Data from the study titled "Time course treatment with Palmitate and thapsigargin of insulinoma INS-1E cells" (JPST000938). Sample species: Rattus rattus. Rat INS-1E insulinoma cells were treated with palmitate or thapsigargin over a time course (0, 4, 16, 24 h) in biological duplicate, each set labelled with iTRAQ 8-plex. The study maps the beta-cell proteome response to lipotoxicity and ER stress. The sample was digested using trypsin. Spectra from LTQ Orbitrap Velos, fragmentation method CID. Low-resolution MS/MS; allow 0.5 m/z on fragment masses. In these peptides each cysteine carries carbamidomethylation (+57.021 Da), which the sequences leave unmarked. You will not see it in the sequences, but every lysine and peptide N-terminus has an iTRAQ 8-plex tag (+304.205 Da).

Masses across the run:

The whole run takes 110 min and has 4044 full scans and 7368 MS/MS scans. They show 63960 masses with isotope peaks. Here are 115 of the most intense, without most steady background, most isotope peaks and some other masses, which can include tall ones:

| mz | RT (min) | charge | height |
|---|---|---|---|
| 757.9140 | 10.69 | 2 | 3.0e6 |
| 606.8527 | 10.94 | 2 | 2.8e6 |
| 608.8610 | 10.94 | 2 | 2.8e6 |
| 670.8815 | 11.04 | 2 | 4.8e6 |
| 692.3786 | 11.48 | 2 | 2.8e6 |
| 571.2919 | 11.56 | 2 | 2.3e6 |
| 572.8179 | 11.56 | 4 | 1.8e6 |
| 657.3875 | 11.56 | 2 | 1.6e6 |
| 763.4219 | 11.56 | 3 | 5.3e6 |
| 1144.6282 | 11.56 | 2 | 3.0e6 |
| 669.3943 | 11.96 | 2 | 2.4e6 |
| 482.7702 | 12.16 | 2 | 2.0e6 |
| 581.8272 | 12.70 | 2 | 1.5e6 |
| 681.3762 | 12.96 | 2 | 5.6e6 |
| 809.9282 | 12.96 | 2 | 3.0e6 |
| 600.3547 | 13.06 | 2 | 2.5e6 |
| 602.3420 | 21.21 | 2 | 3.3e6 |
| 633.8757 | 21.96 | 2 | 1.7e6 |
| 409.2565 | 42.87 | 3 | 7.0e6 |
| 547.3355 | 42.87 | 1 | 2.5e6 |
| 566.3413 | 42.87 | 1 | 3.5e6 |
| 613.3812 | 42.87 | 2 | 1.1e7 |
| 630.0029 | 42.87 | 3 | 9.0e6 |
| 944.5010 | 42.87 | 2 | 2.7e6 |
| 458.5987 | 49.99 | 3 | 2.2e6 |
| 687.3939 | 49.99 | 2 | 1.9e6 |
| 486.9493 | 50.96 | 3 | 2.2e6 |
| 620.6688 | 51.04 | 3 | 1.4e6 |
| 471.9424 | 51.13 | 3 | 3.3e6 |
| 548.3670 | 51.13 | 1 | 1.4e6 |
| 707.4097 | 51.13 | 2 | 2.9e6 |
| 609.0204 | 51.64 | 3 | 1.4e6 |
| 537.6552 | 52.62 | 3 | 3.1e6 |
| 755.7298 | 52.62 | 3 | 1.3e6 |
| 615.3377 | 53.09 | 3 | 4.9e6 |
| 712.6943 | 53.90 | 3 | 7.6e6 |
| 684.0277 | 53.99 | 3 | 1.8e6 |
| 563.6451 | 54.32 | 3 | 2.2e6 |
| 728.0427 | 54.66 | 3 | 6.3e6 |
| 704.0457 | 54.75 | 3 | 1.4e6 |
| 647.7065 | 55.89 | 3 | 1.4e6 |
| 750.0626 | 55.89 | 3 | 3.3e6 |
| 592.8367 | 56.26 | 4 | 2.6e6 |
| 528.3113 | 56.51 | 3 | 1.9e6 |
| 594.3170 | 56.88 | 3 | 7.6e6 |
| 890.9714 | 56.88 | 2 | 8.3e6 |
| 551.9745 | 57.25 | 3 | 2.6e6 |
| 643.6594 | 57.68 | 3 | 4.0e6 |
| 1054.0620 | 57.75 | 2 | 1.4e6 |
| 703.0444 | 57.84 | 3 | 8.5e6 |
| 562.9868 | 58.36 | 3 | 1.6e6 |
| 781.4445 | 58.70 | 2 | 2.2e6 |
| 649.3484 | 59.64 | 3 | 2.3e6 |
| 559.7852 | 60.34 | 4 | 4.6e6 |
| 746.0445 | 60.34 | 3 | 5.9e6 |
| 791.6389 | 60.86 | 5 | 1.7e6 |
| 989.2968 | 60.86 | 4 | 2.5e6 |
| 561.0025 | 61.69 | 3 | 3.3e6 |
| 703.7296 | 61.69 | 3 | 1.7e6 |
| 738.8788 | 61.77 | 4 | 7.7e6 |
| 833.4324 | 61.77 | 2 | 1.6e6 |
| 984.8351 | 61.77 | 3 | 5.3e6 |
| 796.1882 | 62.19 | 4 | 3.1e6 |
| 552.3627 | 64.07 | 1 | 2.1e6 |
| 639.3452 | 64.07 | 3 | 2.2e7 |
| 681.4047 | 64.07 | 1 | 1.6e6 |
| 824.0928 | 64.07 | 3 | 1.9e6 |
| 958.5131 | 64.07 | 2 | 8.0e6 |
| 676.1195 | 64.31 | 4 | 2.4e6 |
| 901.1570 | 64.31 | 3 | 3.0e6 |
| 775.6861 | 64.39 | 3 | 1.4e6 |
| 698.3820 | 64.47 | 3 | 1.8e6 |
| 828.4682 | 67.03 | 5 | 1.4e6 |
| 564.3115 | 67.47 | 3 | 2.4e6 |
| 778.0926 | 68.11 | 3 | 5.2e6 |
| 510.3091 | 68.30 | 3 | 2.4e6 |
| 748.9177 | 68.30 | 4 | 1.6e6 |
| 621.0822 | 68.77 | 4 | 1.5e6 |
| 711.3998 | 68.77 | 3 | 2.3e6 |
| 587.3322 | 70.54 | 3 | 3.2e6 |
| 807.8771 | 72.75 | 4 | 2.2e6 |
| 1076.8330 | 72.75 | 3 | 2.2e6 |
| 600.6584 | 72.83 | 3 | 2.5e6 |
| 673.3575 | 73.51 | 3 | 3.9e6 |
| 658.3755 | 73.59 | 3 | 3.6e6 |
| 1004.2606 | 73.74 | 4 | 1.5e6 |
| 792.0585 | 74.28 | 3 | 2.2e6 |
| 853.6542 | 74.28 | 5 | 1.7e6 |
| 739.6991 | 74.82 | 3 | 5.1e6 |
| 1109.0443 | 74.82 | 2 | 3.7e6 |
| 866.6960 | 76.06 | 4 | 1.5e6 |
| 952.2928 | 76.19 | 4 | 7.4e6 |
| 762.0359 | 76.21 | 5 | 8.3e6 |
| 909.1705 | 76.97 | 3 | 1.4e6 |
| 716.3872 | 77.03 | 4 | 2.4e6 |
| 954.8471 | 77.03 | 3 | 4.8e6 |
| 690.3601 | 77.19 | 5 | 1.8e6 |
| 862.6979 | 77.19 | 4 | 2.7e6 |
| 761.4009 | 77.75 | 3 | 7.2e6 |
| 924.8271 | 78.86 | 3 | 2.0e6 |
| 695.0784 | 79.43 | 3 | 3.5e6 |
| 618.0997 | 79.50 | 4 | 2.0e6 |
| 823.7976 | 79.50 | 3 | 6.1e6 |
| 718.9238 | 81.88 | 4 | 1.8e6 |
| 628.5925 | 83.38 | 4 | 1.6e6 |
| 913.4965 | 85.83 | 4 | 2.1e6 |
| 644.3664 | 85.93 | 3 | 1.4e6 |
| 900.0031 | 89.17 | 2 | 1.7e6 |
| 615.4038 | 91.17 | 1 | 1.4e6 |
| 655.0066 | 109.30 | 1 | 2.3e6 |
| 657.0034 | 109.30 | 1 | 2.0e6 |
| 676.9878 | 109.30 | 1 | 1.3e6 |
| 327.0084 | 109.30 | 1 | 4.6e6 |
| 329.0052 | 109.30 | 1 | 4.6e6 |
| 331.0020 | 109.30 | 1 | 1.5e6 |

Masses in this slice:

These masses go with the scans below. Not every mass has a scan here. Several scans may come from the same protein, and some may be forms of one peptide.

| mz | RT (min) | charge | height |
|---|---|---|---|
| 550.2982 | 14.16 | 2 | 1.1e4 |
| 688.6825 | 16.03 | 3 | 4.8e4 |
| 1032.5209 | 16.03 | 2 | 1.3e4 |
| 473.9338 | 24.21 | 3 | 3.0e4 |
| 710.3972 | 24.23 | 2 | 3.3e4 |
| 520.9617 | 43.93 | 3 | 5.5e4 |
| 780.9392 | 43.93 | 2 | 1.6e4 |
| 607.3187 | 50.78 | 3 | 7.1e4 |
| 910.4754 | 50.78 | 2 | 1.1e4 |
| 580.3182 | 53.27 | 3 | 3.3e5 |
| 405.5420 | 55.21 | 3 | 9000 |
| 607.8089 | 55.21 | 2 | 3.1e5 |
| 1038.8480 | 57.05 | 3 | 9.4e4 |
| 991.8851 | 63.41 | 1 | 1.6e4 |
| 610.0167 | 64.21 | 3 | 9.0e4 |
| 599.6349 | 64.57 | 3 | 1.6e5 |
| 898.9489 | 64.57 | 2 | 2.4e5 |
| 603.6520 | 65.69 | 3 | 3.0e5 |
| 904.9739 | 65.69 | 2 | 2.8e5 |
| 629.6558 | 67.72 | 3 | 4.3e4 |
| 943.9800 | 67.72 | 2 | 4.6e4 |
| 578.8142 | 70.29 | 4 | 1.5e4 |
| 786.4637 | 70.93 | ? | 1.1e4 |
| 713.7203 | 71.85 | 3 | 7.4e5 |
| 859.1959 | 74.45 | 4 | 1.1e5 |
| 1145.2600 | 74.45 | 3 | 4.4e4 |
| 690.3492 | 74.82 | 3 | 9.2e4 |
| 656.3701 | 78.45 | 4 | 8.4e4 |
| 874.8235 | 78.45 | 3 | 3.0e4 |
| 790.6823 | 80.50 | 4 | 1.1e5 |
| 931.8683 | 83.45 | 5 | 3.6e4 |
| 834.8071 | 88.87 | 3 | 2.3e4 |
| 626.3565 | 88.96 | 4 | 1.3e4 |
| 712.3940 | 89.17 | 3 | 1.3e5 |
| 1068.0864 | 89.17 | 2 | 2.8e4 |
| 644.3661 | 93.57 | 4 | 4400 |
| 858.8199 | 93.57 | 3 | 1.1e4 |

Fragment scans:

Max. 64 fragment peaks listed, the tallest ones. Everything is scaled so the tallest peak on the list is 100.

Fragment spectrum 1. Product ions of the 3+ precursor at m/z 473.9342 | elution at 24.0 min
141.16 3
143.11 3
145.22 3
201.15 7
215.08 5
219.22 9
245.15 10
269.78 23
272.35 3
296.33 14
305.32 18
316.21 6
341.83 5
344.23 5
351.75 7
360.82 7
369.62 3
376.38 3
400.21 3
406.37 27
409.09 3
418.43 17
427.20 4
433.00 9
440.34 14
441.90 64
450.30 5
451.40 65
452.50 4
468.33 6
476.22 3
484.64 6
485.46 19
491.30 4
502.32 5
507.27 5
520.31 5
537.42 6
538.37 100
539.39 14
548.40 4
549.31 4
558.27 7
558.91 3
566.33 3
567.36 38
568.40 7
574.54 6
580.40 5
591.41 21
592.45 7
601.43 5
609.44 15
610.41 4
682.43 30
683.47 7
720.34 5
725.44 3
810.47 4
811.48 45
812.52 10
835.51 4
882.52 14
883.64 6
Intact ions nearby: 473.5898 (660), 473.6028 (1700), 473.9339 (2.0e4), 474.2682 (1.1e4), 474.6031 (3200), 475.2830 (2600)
Top candidate: YVDEASK
Confidence in the match: 99%
Interpreted peaks: 451.40 y1; 538.37 y2; 269.78 y2 2+; 609.44 y3; 305.32 y3 2+; 567.36 b2; 682.43 b3; 811.48 b4; 406.37 b4 2+; 882.52 b5; 441.90 b5 2+; 485.46 b6 2+; 591.41 y3-H2O; 835.51 y5-H2O; 418.43 y5-H2O 2+; 433.00 b5-H2O 2+; 440.34 a1; 452.50 y1 13C; 568.40 b2 13C; 610.41 y3 13C; 683.47 b3 13C; 812.52 b4 13C; 883.64 b5 13C

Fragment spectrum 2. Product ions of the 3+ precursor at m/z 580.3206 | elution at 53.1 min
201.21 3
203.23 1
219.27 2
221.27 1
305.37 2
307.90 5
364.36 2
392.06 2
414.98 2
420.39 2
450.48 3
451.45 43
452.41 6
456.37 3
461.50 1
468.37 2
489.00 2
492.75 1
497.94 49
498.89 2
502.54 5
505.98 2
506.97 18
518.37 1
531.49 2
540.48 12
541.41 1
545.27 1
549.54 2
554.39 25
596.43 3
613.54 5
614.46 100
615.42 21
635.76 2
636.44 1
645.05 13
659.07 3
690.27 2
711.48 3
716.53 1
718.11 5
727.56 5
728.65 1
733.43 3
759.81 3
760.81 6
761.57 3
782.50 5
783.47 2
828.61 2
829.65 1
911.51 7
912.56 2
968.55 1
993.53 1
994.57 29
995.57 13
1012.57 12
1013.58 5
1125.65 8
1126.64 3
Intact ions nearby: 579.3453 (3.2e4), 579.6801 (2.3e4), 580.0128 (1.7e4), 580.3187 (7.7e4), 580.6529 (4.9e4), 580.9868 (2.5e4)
Top candidate: YQDAETLYK
Confidence in the match: 99%
Interpreted peaks: 451.45 y1; 614.46 y2; 307.90 y2 2+; 727.56 y3; 828.61 y4; 414.98 y4 2+; 468.37 b1; 711.48 b3; 782.50 b4; 911.51 b5; 456.37 b5 2+; 1012.57 b6; 506.97 b6 2+; 1125.65 b7; 645.05 b8 2+; 994.57 b6-H2O; 497.94 b6-H2O 2+; 554.39 b7-H2O 2+; 452.41 y1 13C; 615.42 y2 13C; 728.65 y3 13C; 783.47 b4 13C; 829.65 y4 13C; 912.56 b5 13C; 995.57 b6-H2O 13C; 1013.58 b6 13C

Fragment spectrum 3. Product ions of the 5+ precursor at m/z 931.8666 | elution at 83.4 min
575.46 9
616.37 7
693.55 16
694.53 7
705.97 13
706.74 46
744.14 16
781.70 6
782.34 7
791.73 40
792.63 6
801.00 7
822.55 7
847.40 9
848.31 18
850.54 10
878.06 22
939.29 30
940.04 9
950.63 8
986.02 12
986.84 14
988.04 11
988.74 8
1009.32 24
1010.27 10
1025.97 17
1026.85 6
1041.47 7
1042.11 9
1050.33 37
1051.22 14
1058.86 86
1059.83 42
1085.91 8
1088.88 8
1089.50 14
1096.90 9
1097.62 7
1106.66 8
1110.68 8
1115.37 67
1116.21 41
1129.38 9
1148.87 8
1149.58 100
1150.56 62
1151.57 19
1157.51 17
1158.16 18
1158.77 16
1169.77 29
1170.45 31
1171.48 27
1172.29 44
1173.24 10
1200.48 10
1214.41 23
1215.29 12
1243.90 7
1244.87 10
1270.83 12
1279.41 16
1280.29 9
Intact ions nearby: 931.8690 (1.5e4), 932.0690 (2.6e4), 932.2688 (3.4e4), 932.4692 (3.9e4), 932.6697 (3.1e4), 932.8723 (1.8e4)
Top candidate: TLVGCFLCTDRDCNVILGSAQEFLKPSDSFSAGEPR
Confidence in the match: 90%
Interpreted peaks: 616.37 y6; 850.54 y8; 1149.58 y11; 575.46 y11 2+; 791.73 y12 2+; 986.02 y15 2+; 1050.33 y16 2+; 1129.38 y18 2+; 1157.51 y19 2+; 1214.41 y20 2+; 1058.86 b15 2+; 1115.37 b16 2+; 1200.48 b18 2+; 1243.90 b19 2+; 1279.41 b20 2+; 1150.56 y11 13C

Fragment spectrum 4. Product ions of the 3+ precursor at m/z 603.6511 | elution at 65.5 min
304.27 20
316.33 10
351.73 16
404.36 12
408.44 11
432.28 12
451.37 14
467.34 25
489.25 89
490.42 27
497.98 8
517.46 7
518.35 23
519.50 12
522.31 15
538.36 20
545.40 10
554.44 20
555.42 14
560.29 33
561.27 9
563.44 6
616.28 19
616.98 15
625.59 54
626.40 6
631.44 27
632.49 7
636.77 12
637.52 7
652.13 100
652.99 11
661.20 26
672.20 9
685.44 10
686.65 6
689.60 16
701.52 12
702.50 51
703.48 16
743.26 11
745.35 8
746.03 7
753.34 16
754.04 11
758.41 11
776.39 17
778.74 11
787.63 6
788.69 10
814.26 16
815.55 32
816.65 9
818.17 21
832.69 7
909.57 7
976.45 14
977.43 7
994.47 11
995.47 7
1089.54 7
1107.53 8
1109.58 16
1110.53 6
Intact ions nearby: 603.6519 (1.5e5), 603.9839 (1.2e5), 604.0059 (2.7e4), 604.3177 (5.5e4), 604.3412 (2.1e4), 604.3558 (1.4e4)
Top candidate: VNLAIW[Dioxidation]DTAGQER
Confidence in the match: 90%
Interpreted peaks: 304.27 y2; 432.28 y3; 489.25 y4; 560.29 y5; 776.39 y7; 994.47 y8; 497.98 y8 2+; 1107.53 y9; 554.44 y9 2+; 404.36 b1; 518.35 b2; 631.44 b3; 702.50 b4; 815.55 b5; 517.46 b6 2+; 625.59 b8 2+; 689.60 b10 2+; 753.34 b11 2+; 818.17 b12 2+; 758.41 y7-H2O; 976.45 y8-H2O; 1089.54 y9-H2O; 545.40 y9-H2O 2+; 685.44 b4-NH3; 652.13 b9-H2O 2+; 787.63 a5; 661.20 b9 2+ or y6; 490.42 y4 13C; 561.27 y5 13C; 632.49 b3 13C; 816.65 b5 13C; 995.47 y8 13C

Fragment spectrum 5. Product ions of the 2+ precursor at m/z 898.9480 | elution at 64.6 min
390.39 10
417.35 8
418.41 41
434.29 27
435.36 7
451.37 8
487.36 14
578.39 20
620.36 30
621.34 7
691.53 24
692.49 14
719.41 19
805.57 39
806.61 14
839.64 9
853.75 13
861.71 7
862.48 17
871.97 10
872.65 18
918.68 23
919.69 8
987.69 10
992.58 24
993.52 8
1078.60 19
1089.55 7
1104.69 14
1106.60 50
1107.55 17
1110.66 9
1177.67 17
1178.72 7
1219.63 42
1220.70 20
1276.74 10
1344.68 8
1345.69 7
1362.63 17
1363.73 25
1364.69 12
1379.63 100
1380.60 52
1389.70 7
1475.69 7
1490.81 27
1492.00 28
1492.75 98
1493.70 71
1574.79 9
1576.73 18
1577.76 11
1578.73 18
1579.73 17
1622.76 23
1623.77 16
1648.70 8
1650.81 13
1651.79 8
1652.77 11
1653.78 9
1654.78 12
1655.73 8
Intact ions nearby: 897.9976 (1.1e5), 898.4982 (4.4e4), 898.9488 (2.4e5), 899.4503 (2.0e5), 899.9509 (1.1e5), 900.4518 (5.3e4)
Top candidate: LCLNICVGESGDR
Confidence in the match: 99%
Interpreted peaks: 434.29 y4; 620.36 y6; 719.41 y7; 992.58 y9; 1106.60 y10; 1219.63 y11; 1379.63 y12; 418.41 b1; 578.39 b2; 691.53 b3; 805.57 b4; 918.68 b5; 1078.60 b6; 1177.67 b7; 1363.73 b9; 1622.76 b12; 417.35 y4-NH3; 862.48 y8-NH3; 1089.55 y10-NH3; 1362.63 y12-NH3; 1490.81 b11-NH3; 390.39 a1; 435.36 y4 13C; 621.34 y6 13C; 806.61 b4 13C; 919.69 b5 13C; 993.52 y9 13C; 1107.55 y10 13C; 1178.72 b7 13C; 1220.70 y11 13C; 1364.69 b9 13C; 1380.60 y12 13C; 1492.00 b11-NH3 13C; 1623.77 b12 13C

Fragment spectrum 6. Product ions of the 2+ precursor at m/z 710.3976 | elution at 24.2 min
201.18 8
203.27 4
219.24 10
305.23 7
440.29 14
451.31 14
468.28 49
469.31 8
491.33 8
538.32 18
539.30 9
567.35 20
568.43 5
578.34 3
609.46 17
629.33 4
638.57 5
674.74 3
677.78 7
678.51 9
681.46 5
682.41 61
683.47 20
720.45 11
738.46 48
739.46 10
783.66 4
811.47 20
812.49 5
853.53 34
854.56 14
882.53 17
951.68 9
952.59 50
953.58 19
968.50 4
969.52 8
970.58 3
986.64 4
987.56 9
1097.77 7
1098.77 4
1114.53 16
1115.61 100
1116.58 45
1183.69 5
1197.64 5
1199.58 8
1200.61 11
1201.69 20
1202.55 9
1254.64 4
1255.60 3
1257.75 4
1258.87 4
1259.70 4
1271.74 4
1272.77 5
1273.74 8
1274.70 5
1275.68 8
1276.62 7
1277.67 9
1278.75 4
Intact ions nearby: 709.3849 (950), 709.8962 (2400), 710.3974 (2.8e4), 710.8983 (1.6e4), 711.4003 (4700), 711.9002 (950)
The same neutral mass as scan 1, at another charge and at about the same time. The peaks in common include scan 1's b2, b3, b4, b5, y1, y2 and y3.
Top candidate: YVDEASK
Confidence in the match: 99%
Interpreted peaks: 451.31 y1; 538.32 y2; 609.46 y3; 738.46 y4; 853.53 y5; 952.59 y6; 468.28 b1; 567.35 b2; 682.41 b3; 811.47 b4; 882.53 b5; 969.52 b6; 720.45 y4-H2O; 440.29 a1; 469.31 b1 13C; 568.43 b2 13C; 683.47 b3 13C; 739.46 y4 13C; 812.49 b4 13C; 854.56 y5 13C; 953.58 y6 13C; 970.58 b6 13C

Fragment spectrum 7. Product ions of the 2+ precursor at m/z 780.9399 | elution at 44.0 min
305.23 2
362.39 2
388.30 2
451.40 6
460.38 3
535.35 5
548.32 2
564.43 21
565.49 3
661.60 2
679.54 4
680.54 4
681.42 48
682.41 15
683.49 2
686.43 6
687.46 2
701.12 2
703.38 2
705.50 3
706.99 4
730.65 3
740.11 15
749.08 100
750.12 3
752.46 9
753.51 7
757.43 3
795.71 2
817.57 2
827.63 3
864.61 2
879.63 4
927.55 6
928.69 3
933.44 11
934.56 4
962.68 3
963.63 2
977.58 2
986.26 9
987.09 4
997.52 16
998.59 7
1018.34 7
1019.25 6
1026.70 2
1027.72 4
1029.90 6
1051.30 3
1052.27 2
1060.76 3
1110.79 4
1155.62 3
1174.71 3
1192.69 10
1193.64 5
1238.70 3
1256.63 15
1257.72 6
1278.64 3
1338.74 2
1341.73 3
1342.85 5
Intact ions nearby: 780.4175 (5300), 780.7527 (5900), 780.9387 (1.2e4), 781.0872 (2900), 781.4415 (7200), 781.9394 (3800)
Top candidate: TEM[Oxidation]SIDLK
Confidence in the match: 90%
Interpreted peaks: 451.40 y1; 564.43 y2; 679.54 y3; 879.63 y5; 1026.70 y6; 1155.62 y7; 535.35 b2; 682.41 b3; 997.52 b6; 565.49 y2 13C; 683.49 b3 13C; 998.59 b6 13C

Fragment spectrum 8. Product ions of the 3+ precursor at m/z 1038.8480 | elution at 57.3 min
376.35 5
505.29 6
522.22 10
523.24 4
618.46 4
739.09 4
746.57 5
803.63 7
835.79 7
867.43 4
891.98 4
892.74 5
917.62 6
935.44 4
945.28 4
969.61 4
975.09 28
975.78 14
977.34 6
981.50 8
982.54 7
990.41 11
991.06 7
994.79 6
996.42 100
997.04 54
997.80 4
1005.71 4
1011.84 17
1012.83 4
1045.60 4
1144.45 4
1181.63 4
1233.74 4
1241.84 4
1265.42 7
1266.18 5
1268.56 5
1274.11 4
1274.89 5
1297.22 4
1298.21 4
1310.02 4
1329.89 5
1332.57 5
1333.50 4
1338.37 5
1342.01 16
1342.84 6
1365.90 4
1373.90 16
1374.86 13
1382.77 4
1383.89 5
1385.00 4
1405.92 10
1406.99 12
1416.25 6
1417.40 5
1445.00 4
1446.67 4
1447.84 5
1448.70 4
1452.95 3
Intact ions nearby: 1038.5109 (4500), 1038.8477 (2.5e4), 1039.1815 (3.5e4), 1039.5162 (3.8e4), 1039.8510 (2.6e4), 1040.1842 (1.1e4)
Top candidate: AEIQSM[Oxidation]KQELSTVNM[Dioxidation]MDEFAR
Confidence in the match: 25%
Other candidates: AEIQSM[Oxidation]KQELSTVNMM[Dioxidation]DEFAR (15%)
These differ only in where the modification sits.
Interpreted peaks for the leading candidate: 522.22 y4; 1045.60 y8; 1144.45 y9; 1332.57 y11; 618.46 b3; 746.57 b4; 891.98 b10 2+; 1333.50 y11 13C

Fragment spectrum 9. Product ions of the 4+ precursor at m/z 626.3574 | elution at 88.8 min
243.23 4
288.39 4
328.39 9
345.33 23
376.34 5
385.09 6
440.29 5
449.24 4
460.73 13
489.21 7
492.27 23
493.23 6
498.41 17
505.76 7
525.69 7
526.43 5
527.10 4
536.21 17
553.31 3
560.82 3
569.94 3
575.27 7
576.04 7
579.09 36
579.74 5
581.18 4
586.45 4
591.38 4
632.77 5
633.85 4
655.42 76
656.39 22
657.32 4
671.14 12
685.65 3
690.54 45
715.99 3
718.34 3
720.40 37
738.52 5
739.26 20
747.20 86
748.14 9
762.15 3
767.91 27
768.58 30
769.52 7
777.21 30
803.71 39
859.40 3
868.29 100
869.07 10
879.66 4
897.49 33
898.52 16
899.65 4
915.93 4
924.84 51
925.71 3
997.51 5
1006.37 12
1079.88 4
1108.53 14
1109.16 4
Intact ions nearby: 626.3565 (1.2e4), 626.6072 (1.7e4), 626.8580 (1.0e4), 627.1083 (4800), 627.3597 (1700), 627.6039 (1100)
Top candidate: AIEKVDDLLELYM[Oxidation]GIR
Confidence in the match: 99%
Interpreted peaks: 288.39 y2; 345.33 y3; 492.27 y4; 655.42 y5; 328.39 y5 2+; 768.58 y6; 897.49 y7; 449.24 y7 2+; 505.76 y8 2+; 376.34 b1; 690.54 b7 2+; 747.20 b8 2+; 803.71 b9 2+; 868.29 b10 2+; 924.84 b11 2+; 1006.37 b12 2+; 1079.88 b13 2+; 1108.53 b14 2+; 493.23 y4 13C; 656.39 y5 13C; 769.52 y6 13C; 898.52 y7 13C

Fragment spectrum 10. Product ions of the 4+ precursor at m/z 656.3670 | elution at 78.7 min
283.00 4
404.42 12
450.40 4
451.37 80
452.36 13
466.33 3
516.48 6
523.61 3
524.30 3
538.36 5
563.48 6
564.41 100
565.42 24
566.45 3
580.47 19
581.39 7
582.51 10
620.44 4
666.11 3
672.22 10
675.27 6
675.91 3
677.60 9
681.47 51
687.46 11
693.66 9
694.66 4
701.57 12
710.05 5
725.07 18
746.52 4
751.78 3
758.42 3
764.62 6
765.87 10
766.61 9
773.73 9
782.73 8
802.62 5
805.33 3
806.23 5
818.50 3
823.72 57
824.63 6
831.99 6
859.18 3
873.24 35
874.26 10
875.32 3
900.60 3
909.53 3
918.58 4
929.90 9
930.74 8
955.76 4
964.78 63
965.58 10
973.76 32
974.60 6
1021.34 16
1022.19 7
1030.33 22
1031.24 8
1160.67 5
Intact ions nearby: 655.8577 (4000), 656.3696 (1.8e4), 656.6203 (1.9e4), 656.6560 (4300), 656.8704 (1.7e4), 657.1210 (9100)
Top candidate: IAQEYHLELEDVNSLLK
Confidence in the match: 99%
Interpreted peaks: 451.37 y1; 564.41 y2; 677.60 y3; 764.62 y4; 909.53 b5; 580.47 b7 2+; 701.57 b9 2+; 765.87 b10 2+; 823.72 b11 2+; 873.24 b12 2+; 973.76 b14 2+; 1030.33 b15 2+; 964.78 b14-H2O 2+; 1021.34 b15-H2O 2+; 452.36 y1 13C; 565.42 y2 13C

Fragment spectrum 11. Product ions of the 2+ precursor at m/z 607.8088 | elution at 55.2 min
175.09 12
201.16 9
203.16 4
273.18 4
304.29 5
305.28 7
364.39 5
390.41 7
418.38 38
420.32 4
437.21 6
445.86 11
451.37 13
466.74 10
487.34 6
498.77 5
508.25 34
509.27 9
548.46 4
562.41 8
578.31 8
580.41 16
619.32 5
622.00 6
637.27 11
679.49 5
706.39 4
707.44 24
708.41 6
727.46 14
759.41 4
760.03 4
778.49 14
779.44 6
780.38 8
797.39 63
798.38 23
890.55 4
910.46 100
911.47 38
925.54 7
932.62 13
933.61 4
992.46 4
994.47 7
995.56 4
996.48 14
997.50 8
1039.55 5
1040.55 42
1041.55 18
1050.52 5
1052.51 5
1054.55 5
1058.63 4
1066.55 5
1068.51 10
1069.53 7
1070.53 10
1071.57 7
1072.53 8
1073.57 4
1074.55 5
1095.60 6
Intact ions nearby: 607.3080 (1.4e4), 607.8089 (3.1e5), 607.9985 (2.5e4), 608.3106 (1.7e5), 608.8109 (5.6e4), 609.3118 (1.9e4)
Top candidate: LCEAFDR
Confidence in the match: 99%
Interpreted peaks: 175.09 y1; 437.21 y3; 508.25 y4; 637.27 y5; 797.39 y6; 418.38 b1; 578.31 b2; 707.44 b3; 778.49 b4; 925.54 b5; 1040.55 b6; 273.18 y2-NH3; 420.32 y3-NH3; 619.32 y5-H2O; 780.38 y6-NH3; 390.41 a1; 679.49 a3; 509.27 y4 13C; 708.41 b3 13C; 798.38 y6 13C; 1041.55 b6 13C

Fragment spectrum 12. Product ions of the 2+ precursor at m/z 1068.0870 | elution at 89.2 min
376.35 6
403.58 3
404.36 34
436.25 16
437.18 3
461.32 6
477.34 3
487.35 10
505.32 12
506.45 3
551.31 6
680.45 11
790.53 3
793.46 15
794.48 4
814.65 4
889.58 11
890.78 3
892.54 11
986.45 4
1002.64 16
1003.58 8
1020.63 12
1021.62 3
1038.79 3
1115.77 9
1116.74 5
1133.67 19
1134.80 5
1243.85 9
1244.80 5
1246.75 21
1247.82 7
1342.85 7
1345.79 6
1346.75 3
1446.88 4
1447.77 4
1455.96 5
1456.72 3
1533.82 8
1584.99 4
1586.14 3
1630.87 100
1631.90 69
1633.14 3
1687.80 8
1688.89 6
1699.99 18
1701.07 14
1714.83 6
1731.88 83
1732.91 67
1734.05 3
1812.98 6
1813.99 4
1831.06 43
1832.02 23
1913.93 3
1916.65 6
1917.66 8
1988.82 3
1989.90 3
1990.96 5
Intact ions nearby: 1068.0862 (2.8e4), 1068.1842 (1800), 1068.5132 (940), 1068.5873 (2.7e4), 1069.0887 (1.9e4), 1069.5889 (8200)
Top candidate: VTPSTVLLQVLEDTCR
Confidence in the match: 99%
Interpreted peaks: 436.25 y3; 551.31 y4; 680.45 y5; 793.46 y6; 892.54 y7; 1020.63 y8; 1133.67 y9; 1246.75 y10; 1345.79 y11; 1446.88 y12; 1533.82 y13; 1630.87 y14; 1731.88 y15; 404.36 b1; 505.32 b2; 790.53 b5; 889.58 b6; 1002.64 b7; 1115.77 b8; 1243.85 b9; 1342.85 b10; 1455.96 b11; 1584.99 b12; 1699.99 b13; 487.35 b2-H2O; 376.35 a1; 477.34 a2; 437.18 y3 13C; 506.45 b2 13C; 794.48 y6 13C; 890.78 b6 13C; 1003.58 b7 13C; 1021.62 y8 13C; 1116.74 b8 13C; 1134.80 y9 13C; 1244.80 b9 13C; 1247.82 y10 13C; 1346.75 y11 13C; 1447.77 y12 13C; 1586.14 b12 13C; 1631.90 y14 13C; 1701.07 b13 13C; 1732.91 y15 13C

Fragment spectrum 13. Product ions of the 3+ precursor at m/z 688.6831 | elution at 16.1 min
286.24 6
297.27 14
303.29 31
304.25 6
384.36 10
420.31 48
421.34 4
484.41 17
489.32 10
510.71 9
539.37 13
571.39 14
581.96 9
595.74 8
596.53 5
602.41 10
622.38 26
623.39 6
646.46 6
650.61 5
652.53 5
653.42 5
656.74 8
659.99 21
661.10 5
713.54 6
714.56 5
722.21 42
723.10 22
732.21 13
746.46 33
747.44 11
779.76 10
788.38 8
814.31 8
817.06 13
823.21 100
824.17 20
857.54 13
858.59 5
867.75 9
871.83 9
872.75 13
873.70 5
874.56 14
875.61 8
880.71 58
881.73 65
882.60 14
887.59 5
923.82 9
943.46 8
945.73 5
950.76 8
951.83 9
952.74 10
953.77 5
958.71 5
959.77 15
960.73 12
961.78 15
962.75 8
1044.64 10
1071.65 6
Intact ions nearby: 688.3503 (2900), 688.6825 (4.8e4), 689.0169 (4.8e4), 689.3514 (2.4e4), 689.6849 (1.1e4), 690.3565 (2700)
Top candidate: DSDRNQGLQGSLGEQR
Confidence in the match: 99%
Interpreted peaks: 303.29 y2; 489.32 y4; 602.41 y5; 746.46 y7; 874.56 y8; 1044.64 y10; 722.21 y13 2+; 823.21 y15 2+; 420.31 b1; 622.38 b3; 539.37 b7 2+; 659.99 b9 2+; 732.21 b11 2+; 788.38 b12 2+; 817.06 b13 2+; 881.73 b14 2+; 945.73 b15 2+; 286.24 y2-NH3; 872.75 b14-H2O 2+; 779.76 y14 2+ or b12-H2O 2+; 421.34 b1 13C; 623.39 b3 13C; 747.44 y7 13C; 875.61 y8 13C

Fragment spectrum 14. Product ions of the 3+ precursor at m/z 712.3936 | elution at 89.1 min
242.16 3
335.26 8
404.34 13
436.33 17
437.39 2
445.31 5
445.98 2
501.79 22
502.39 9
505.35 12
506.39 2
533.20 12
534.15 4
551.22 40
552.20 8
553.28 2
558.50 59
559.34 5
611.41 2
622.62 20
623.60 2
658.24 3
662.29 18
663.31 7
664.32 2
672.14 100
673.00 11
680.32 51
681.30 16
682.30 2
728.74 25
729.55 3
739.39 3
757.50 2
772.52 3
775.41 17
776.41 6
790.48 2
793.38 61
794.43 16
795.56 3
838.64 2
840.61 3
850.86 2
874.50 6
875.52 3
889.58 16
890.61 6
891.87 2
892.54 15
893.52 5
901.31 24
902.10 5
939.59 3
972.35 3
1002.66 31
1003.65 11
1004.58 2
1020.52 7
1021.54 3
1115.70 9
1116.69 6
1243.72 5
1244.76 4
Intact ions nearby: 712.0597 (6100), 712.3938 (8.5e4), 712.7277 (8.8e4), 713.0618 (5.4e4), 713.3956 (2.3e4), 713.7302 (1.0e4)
Same neutral mass as scan 12, at another charge and at about the same time. Shared peaks include that scan's b8, b9, y3, y4, y5, y6, y7 and y8.
Top candidate: VTPSTVLLQVLEDTCR
Confidence in the match: 99%
Interpreted peaks: 335.26 y2; 436.33 y3; 551.22 y4; 680.32 y5; 793.38 y6; 892.54 y7; 1020.52 y8; 404.34 b1; 505.35 b2; 790.48 b5; 889.58 b6; 1002.66 b7; 1115.70 b8; 558.50 b8 2+; 1243.72 b9; 622.62 b9 2+; 672.14 b10 2+; 728.74 b11 2+; 901.31 b14 2+; 533.20 y4-H2O; 662.29 y5-H2O; 775.41 y6-H2O; 874.50 y7-H2O; 772.52 b5-H2O; 501.79 y8-H2O 2+ or b7 2+; 437.39 y3 13C; 506.39 b2 13C; 534.15 y4-H2O 13C; 552.20 y4 13C; 681.30 y5 13C; 794.43 y6 13C; 890.61 b6 13C; 893.52 y7 13C; 1003.65 b7 13C; 1021.54 y8 13C; 1116.69 b8 13C; 1244.76 b9 13C

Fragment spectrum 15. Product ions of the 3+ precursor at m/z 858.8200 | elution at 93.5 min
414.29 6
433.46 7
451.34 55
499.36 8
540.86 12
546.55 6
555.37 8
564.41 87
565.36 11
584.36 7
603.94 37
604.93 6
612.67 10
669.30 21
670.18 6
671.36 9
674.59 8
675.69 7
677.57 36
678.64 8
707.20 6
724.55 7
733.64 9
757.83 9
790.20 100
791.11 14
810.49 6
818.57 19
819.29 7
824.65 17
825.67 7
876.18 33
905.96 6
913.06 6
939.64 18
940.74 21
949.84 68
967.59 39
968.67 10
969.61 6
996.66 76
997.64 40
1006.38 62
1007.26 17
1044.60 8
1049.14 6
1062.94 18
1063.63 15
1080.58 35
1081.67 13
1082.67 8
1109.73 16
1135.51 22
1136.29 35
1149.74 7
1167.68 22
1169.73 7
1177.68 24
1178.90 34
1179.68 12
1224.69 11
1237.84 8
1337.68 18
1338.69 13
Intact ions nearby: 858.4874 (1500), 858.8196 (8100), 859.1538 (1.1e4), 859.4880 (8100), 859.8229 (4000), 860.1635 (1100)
Top candidate: IM[Oxidation]CEILSGLQLGDFLIK
Confidence in the match: 99%
Interpreted peaks: 451.34 y1; 564.41 y2; 677.57 y3; 824.65 y4; 939.64 y5; 996.66 y6; 1109.73 y7; 555.37 y7 2+; 1237.84 y8; 967.59 b5; 1080.58 b6; 540.86 b6 2+; 1167.68 b7; 1224.69 b8; 612.67 b8 2+; 1337.68 b9; 669.30 b9 2+; 733.64 b10 2+; 790.20 b11 2+; 818.57 b12 2+; 876.18 b13 2+; 949.84 b14 2+; 1006.38 b15 2+; 1062.94 b16 2+; 1149.74 b7-H2O; 603.94 b8-H2O 2+; 724.55 b10-H2O 2+; 940.74 b14-H2O 2+; 678.64 y3 13C; 825.67 y4 13C; 968.67 b5 13C; 997.64 y6 13C; 1081.67 b6 13C; 1338.69 b9 13C

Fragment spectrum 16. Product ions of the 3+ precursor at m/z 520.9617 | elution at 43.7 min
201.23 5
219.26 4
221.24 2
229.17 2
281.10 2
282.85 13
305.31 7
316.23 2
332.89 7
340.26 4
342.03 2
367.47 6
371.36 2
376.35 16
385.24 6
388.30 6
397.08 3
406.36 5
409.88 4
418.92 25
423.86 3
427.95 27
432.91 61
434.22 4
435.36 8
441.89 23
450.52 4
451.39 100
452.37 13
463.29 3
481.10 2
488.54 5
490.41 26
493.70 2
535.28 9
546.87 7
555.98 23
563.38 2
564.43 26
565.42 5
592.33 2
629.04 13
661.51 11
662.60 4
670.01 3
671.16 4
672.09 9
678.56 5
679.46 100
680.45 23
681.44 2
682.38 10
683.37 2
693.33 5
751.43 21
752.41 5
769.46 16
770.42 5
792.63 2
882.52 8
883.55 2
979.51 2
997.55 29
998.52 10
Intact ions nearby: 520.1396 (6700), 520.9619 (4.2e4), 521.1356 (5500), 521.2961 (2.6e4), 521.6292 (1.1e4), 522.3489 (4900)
Same neutral mass as scan 7, in a different charge state and at about the same time. Shared peaks include that scan's b2, b3, b6, y1, y2 and y3.
Top candidate: TEM[Oxidation]SIDLK
Confidence in the match: 99%
Interpreted peaks: 451.39 y1; 564.43 y2; 282.85 y2 2+; 679.46 y3; 340.26 y3 2+; 792.63 y4; 406.36 b1; 535.28 b2; 682.38 b3; 769.46 b4; 385.24 b4 2+; 882.52 b5; 441.89 b5 2+; 997.55 b6; 555.98 b7 2+; 661.51 y3-H2O; 751.43 b4-H2O; 376.35 b4-H2O 2+; 432.91 b5-H2O 2+; 490.41 b6-H2O 2+; 546.87 b7-H2O 2+; 452.37 y1 13C; 565.42 y2 13C; 662.60 y3-H2O 13C; 680.45 y3 13C; 683.37 b3 13C; 752.41 b4-H2O 13C; 770.42 b4 13C; 883.55 b5 13C; 998.52 b6 13C

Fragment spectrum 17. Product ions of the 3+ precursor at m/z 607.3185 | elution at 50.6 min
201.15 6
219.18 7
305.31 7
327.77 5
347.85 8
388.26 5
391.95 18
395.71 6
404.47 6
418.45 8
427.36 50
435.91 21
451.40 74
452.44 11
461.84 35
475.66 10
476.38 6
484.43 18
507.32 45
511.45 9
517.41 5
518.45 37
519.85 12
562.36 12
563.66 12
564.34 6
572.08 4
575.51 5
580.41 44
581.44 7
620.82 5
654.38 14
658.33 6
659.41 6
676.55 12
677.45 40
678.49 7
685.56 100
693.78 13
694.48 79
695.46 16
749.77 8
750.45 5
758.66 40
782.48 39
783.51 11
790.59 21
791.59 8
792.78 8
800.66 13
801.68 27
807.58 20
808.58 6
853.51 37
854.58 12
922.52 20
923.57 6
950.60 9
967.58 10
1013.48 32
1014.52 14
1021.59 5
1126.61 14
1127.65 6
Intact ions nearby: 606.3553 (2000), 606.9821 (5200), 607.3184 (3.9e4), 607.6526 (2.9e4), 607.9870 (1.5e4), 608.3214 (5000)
Top candidate: SDFQACLNEK
Confidence in the match: 99%
Interpreted peaks: 451.40 y1; 580.41 y2; 694.48 y3; 347.85 y3 2+; 807.58 y4; 404.47 y4 2+; 967.58 y5; 484.43 y5 2+; 519.85 y6 2+; 654.38 b3; 327.77 b3 2+; 782.48 b4; 391.95 b4 2+; 853.51 b5; 427.36 b5 2+; 1013.48 b6; 1126.61 b7; 620.82 b8 2+; 685.56 b9 2+; 562.36 y2-H2O; 677.45 y3-NH3; 790.59 y4-NH3; 1021.59 y6-NH3; 418.45 b5-H2O 2+; 507.32 b2 or b6 2+; 452.44 y1 13C; 581.44 y2 13C; 678.49 y3-NH3 13C; 695.46 y3 13C; 783.51 b4 13C; 791.59 y4-NH3 13C; 808.58 y4 13C; 854.58 b5 13C; 1014.52 b6 13C; 1127.65 b7 13C

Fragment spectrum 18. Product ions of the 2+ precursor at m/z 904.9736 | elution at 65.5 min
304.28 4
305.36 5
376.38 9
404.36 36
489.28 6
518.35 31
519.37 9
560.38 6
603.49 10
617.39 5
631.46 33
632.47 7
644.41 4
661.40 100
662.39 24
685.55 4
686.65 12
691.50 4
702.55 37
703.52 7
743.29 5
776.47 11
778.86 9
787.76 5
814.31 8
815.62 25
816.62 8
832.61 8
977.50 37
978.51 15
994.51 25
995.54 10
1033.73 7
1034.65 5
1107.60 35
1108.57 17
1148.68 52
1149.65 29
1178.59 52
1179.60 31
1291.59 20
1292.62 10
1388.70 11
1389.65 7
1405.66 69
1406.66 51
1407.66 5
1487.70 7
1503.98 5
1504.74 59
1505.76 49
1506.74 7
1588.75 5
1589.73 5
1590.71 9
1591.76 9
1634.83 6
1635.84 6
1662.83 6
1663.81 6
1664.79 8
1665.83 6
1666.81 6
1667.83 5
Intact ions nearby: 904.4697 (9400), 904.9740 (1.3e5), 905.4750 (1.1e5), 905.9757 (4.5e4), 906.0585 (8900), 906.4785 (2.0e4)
The same neutral mass as scan 4, at another charge and at about the same time. The peaks in common include that scan's b4, b5, y2, y4, y5, y7, y8 and y9.
Top candidate: VNLAIW[Dioxidation]DTAGQER
Confidence in the match: 90%
Interpreted peaks: 304.28 y2; 489.28 y4; 560.38 y5; 661.40 y6; 776.47 y7; 994.51 y8; 1107.60 y9; 1178.59 y10; 1291.59 y11; 1405.66 y12; 404.36 b1; 518.35 b2; 631.46 b3; 702.55 b4; 815.62 b5; 1033.73 b6; 1148.68 b7; 1634.83 b12; 644.41 y6-NH3; 977.50 y8-NH3; 1388.70 y12-NH3; 685.55 b4-NH3; 1487.70 b11-H2O; 376.38 a1; 603.49 a3; 519.37 b2 13C; 632.47 b3 13C; 662.39 y6 13C; 816.62 b5 13C; 978.51 y8-NH3 13C; 995.54 y8 13C; 1034.65 b6 13C; 1108.57 y9 13C; 1149.65 b7 13C; 1179.60 y10 13C; 1292.62 y11 13C; 1389.65 y12-NH3 13C; 1406.66 y12 13C; 1635.84 b12 13C

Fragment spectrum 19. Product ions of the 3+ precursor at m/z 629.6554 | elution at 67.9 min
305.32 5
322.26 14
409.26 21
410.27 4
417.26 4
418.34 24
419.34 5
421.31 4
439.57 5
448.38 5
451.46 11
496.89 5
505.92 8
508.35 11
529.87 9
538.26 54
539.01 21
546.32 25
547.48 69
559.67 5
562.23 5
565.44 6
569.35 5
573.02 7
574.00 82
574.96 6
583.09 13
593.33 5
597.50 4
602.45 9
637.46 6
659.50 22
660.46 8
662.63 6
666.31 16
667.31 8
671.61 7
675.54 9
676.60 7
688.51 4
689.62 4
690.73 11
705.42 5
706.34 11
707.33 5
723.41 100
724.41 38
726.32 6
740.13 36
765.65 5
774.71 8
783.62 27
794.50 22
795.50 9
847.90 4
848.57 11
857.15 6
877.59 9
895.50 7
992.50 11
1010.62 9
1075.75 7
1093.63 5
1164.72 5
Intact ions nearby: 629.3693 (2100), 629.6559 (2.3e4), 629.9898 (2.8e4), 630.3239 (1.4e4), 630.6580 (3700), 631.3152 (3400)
Top candidate: LQIW[Dioxidation]DTAGQESFR
Confidence in the match: 90%
Interpreted peaks: 322.26 y2; 409.26 y3; 538.26 y4; 666.31 y5; 723.41 y6; 794.50 y7; 895.50 y8; 448.38 y8 2+; 1010.62 y9; 505.92 y9 2+; 418.34 b1; 546.32 b2; 659.50 b3; 877.59 b4; 1093.63 b6; 547.48 b6 2+; 1164.72 b7; 583.09 b7 2+; 675.54 b9 2+; 740.13 b10 2+; 783.62 b11 2+; 857.15 b12 2+; 706.34 y6-NH3; 726.32 y12-H2O 2+; 574.00 b7-H2O 2+; 602.45 b8-H2O 2+; 774.71 b11-H2O 2+; 992.50 b5 or y9-H2O; 410.27 y3 13C; 419.34 b1 13C; 660.46 b3 13C; 667.31 y5 13C; 707.33 y6-NH3 13C; 724.41 y6 13C; 795.50 y7 13C

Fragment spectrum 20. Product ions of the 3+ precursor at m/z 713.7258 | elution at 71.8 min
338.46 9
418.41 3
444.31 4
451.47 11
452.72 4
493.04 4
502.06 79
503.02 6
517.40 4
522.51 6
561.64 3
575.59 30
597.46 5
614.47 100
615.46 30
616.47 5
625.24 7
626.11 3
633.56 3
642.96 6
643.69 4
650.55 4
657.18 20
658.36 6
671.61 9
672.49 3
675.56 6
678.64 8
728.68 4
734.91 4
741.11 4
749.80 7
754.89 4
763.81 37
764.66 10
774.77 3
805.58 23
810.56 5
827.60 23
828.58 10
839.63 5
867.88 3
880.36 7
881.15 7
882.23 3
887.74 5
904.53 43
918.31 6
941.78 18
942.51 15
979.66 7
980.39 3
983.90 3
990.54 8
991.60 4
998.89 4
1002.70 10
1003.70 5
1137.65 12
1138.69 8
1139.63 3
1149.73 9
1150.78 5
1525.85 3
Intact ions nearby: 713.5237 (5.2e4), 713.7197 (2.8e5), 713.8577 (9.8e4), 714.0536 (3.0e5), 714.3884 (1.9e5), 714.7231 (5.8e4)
Top candidate: VRDVLDFYNVPVQDR
Confidence in the match: 90%
Interpreted peaks: 418.41 y3; 517.40 y4; 614.47 y5; 827.60 y7; 990.54 y8; 1137.65 y9; 675.56 b3; 338.46 b3 2+; 887.74 b5; 1002.70 b6; 502.06 b6 2+; 1149.73 b7; 575.59 b7 2+; 657.18 b8 2+; 1525.85 b10; 763.81 b10 2+; 597.46 y5-NH3; 615.46 y5 13C; 828.58 y7 13C; 991.60 y8 13C; 1003.70 b6 13C; 1138.69 y9 13C; 1150.78 b7 13C

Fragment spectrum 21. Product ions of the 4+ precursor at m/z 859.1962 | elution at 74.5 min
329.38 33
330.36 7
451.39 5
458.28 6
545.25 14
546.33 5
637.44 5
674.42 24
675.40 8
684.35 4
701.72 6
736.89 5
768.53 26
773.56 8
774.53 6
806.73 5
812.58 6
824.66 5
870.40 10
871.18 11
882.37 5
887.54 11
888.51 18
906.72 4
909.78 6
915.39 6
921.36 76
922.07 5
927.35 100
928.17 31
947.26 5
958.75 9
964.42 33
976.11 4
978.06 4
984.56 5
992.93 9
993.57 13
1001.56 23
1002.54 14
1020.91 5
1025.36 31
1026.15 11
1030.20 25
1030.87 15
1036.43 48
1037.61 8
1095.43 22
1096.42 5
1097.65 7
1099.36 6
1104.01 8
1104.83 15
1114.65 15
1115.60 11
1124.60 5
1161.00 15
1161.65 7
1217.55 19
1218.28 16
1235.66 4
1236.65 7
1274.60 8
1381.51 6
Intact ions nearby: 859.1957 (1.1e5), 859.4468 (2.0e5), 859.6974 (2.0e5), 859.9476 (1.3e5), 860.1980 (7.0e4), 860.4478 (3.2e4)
Top candidate: M[Oxidation]AVAAQEGDAHPLGALPVGTLINNVESEPGR
Confidence in the match: 90%
Interpreted peaks: 329.38 y3; 458.28 y4; 545.25 y5; 674.42 y6; 773.56 y7; 887.54 y8; 1001.56 y9; 1114.65 y10; 806.73 b13 2+; 927.35 b16 2+; 1025.36 b18 2+; 1104.01 b20 2+; 1161.00 b21 2+; 1217.55 b22 2+; 984.56 y9-NH3; 1097.65 y10-NH3; 1095.43 b20-H2O 2+; 993.57 a7; 1236.65 a10; 870.40 b15 2+ or y8-NH3; 546.33 y5 13C; 675.40 y6 13C; 1002.54 y9 13C; 1115.60 y10 13C

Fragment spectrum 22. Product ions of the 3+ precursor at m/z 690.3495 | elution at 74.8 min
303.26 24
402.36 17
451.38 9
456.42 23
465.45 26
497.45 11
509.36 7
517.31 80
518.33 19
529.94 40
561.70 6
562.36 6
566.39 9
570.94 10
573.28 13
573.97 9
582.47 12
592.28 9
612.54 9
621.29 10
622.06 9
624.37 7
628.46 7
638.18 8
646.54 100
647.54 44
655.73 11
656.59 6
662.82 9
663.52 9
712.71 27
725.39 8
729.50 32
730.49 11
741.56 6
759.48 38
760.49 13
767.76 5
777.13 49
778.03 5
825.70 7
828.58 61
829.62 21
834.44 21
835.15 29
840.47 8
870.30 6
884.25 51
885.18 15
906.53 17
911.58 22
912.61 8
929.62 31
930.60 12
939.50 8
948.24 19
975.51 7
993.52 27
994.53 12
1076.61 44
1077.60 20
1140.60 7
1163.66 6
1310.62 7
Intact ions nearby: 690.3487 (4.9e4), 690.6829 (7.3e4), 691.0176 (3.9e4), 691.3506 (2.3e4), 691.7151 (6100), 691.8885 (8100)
Top candidate: GFGYVTFSM[Oxidation]LEDVQR
Confidence in the match: 99%
Interpreted peaks: 303.26 y2; 402.36 y3; 517.31 y4; 646.54 y5; 759.48 y6; 906.53 y7; 993.52 y8; 497.45 y8 2+; 1140.60 y9; 570.94 y9 2+; 621.29 y10 2+; 509.36 b2; 566.39 b3; 729.50 b4; 828.58 b5; 929.62 b6; 465.45 b6 2+; 1076.61 b7; 1163.66 b8; 582.47 b8 2+; 1310.62 b9; 712.71 b10 2+; 777.13 b11 2+; 834.44 b12 2+; 884.25 b13 2+; 948.24 b14 2+; 628.46 y5-H2O; 741.56 y6-H2O; 975.51 y8-H2O; 612.54 y10-H2O 2+; 911.58 b6-H2O; 529.94 b7-H2O 2+; 825.70 b12-H2O 2+; 518.33 y4 13C; 647.54 y5 13C; 730.49 b4 13C; 760.49 y6 13C; 829.62 b5 13C; 912.61 b6-H2O 13C; 930.60 b6 13C; 994.53 y8 13C; 1077.60 b7 13C

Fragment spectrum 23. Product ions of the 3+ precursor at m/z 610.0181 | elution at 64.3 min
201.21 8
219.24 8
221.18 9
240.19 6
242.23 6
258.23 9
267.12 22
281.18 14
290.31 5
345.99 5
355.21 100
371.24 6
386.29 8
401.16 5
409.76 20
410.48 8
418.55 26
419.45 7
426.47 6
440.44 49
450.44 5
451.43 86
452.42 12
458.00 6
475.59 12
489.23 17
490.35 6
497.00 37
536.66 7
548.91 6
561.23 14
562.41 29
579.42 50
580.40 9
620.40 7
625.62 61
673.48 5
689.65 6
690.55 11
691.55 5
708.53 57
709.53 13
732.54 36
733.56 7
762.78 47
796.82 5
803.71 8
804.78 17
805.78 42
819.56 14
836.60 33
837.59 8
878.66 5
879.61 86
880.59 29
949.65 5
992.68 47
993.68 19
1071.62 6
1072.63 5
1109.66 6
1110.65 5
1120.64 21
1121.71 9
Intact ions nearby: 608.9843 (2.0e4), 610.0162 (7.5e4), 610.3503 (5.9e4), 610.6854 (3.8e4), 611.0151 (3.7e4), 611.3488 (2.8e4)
Top candidate: LADQFLQEQK
Confidence in the match: 99%
Interpreted peaks: 451.43 y1; 579.42 y2; 290.31 y2 2+; 708.53 y3; 836.60 y4; 949.65 y5; 475.59 y5 2+; 548.91 y6 2+; 732.54 b4; 879.61 b5; 440.44 b5 2+; 992.68 b6; 497.00 b6 2+; 1120.64 b7; 561.23 b7 2+; 625.62 b8 2+; 689.65 b9 2+; 562.41 y2-NH3; 690.55 y3-H2O; 819.56 y4-NH3; 452.42 y1 13C; 580.40 y2 13C; 709.53 y3 13C; 733.56 b4 13C; 837.59 y4 13C; 880.59 b5 13C; 993.68 b6 13C; 1121.71 b7 13C

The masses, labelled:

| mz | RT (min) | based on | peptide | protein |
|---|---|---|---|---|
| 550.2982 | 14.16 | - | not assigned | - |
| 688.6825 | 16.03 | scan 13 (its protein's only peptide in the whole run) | DSDRNQGLQGSLGEQR | Cwc25 (rests on one peptide) |
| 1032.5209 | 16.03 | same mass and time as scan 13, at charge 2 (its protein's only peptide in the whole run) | DSDRNQGLQGSLGEQR | Cwc25 (rests on one peptide) |
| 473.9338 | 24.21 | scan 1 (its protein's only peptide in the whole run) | YVDEASK | Rps16 (rests on one peptide) |
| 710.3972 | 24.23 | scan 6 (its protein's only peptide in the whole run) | YVDEASK | Rps16 (rests on one peptide) |
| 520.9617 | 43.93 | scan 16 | TEM[Oxidation]SIDLK | Mia3 |
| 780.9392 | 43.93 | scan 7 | TEM[Oxidation]SIDLK | Mia3 |
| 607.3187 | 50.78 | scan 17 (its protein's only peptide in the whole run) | SDFQACLNEK | Ireb2 (rests on one peptide) |
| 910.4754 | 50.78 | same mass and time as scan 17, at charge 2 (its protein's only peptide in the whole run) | SDFQACLNEK | Ireb2 (rests on one peptide) |
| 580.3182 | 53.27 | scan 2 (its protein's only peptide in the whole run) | YQDAETLYK | Klc2 (rests on one peptide) |
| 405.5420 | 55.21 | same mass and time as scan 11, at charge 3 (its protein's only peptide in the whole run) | LCEAFDR | Mpp1 (rests on one peptide) |
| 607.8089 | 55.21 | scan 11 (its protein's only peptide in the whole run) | LCEAFDR | Mpp1 (rests on one peptide) |
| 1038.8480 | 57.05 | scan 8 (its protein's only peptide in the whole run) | AEIQSM[Oxidation]KQELSTVNM[Dioxidation]MDEFAR (only a guess) | Get1, if the peptide is right (rests on one peptide) |
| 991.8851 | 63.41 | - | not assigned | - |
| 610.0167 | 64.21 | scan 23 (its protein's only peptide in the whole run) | LADQFLQEQK | Golm2 (rests on one peptide) |
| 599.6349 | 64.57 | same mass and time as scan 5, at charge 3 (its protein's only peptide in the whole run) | LCLNICVGESGDR | Rpl11 (rests on one peptide) |
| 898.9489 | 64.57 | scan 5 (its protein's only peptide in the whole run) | LCLNICVGESGDR | Rpl11 (rests on one peptide) |
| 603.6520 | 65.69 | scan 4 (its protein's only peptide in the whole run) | VNLAIW[Dioxidation]DTAGQER | Rab21 (rests on one peptide) |
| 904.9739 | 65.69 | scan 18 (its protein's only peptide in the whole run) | VNLAIW[Dioxidation]DTAGQER | Rab21 (rests on one peptide) |
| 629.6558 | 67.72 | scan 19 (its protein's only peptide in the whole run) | LQIW[Dioxidation]DTAGQESFR | Rab2a (rests on one peptide) |
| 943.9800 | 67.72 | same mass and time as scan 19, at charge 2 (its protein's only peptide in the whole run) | LQIW[Dioxidation]DTAGQESFR | Rab2a (rests on one peptide) |
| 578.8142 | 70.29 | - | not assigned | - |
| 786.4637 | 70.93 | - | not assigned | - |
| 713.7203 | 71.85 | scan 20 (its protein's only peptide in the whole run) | VRDVLDFYNVPVQDR | Large ribosomal subunit protein mL50 (A0A8I6AF38) (rests on one peptide) |
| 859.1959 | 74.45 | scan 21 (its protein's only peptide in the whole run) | M[Oxidation]AVAAQEGDAHPLGALPVGTLINNVESEPGR | Mrpl2 (rests on one peptide) |
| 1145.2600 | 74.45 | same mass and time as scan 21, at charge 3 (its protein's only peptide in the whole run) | M[Oxidation]AVAAQEGDAHPLGALPVGTLINNVESEPGR | Mrpl2 (rests on one peptide) |
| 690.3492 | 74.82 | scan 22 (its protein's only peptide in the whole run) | GFGYVTFSM[Oxidation]LEDVQR | Rbm28 (rests on one peptide) |
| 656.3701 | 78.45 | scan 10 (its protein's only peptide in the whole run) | IAQEYHLELEDVNSLLK | Ndufaf4 (rests on one peptide) |
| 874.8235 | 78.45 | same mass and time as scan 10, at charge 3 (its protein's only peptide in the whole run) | IAQEYHLELEDVNSLLK | Ndufaf4 (rests on one peptide) |
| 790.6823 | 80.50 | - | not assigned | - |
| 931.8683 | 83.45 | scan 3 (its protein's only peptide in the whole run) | TLVGCFLCTDRDCNVILGSAQEFLKPSDSFSAGEPR | Naa38 (rests on one peptide) |
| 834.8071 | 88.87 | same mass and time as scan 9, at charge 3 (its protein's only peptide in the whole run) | AIEKVDDLLELYM[Oxidation]GIR | Gipc2 (rests on one peptide) |
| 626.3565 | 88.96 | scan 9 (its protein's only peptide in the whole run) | AIEKVDDLLELYM[Oxidation]GIR | Gipc2 (rests on one peptide) |
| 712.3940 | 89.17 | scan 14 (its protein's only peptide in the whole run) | VTPSTVLLQVLEDTCR | Aspscr1 (rests on one peptide) |
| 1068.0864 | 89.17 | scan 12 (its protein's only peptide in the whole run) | VTPSTVLLQVLEDTCR | Aspscr1 (rests on one peptide) |
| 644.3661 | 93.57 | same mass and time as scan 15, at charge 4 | IM[Oxidation]CEILSGLQLGDFLIK | a variant or close relative of Hars1 |
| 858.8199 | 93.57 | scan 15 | IM[Oxidation]CEILSGLQLGDFLIK | a variant or close relative of Hars1 |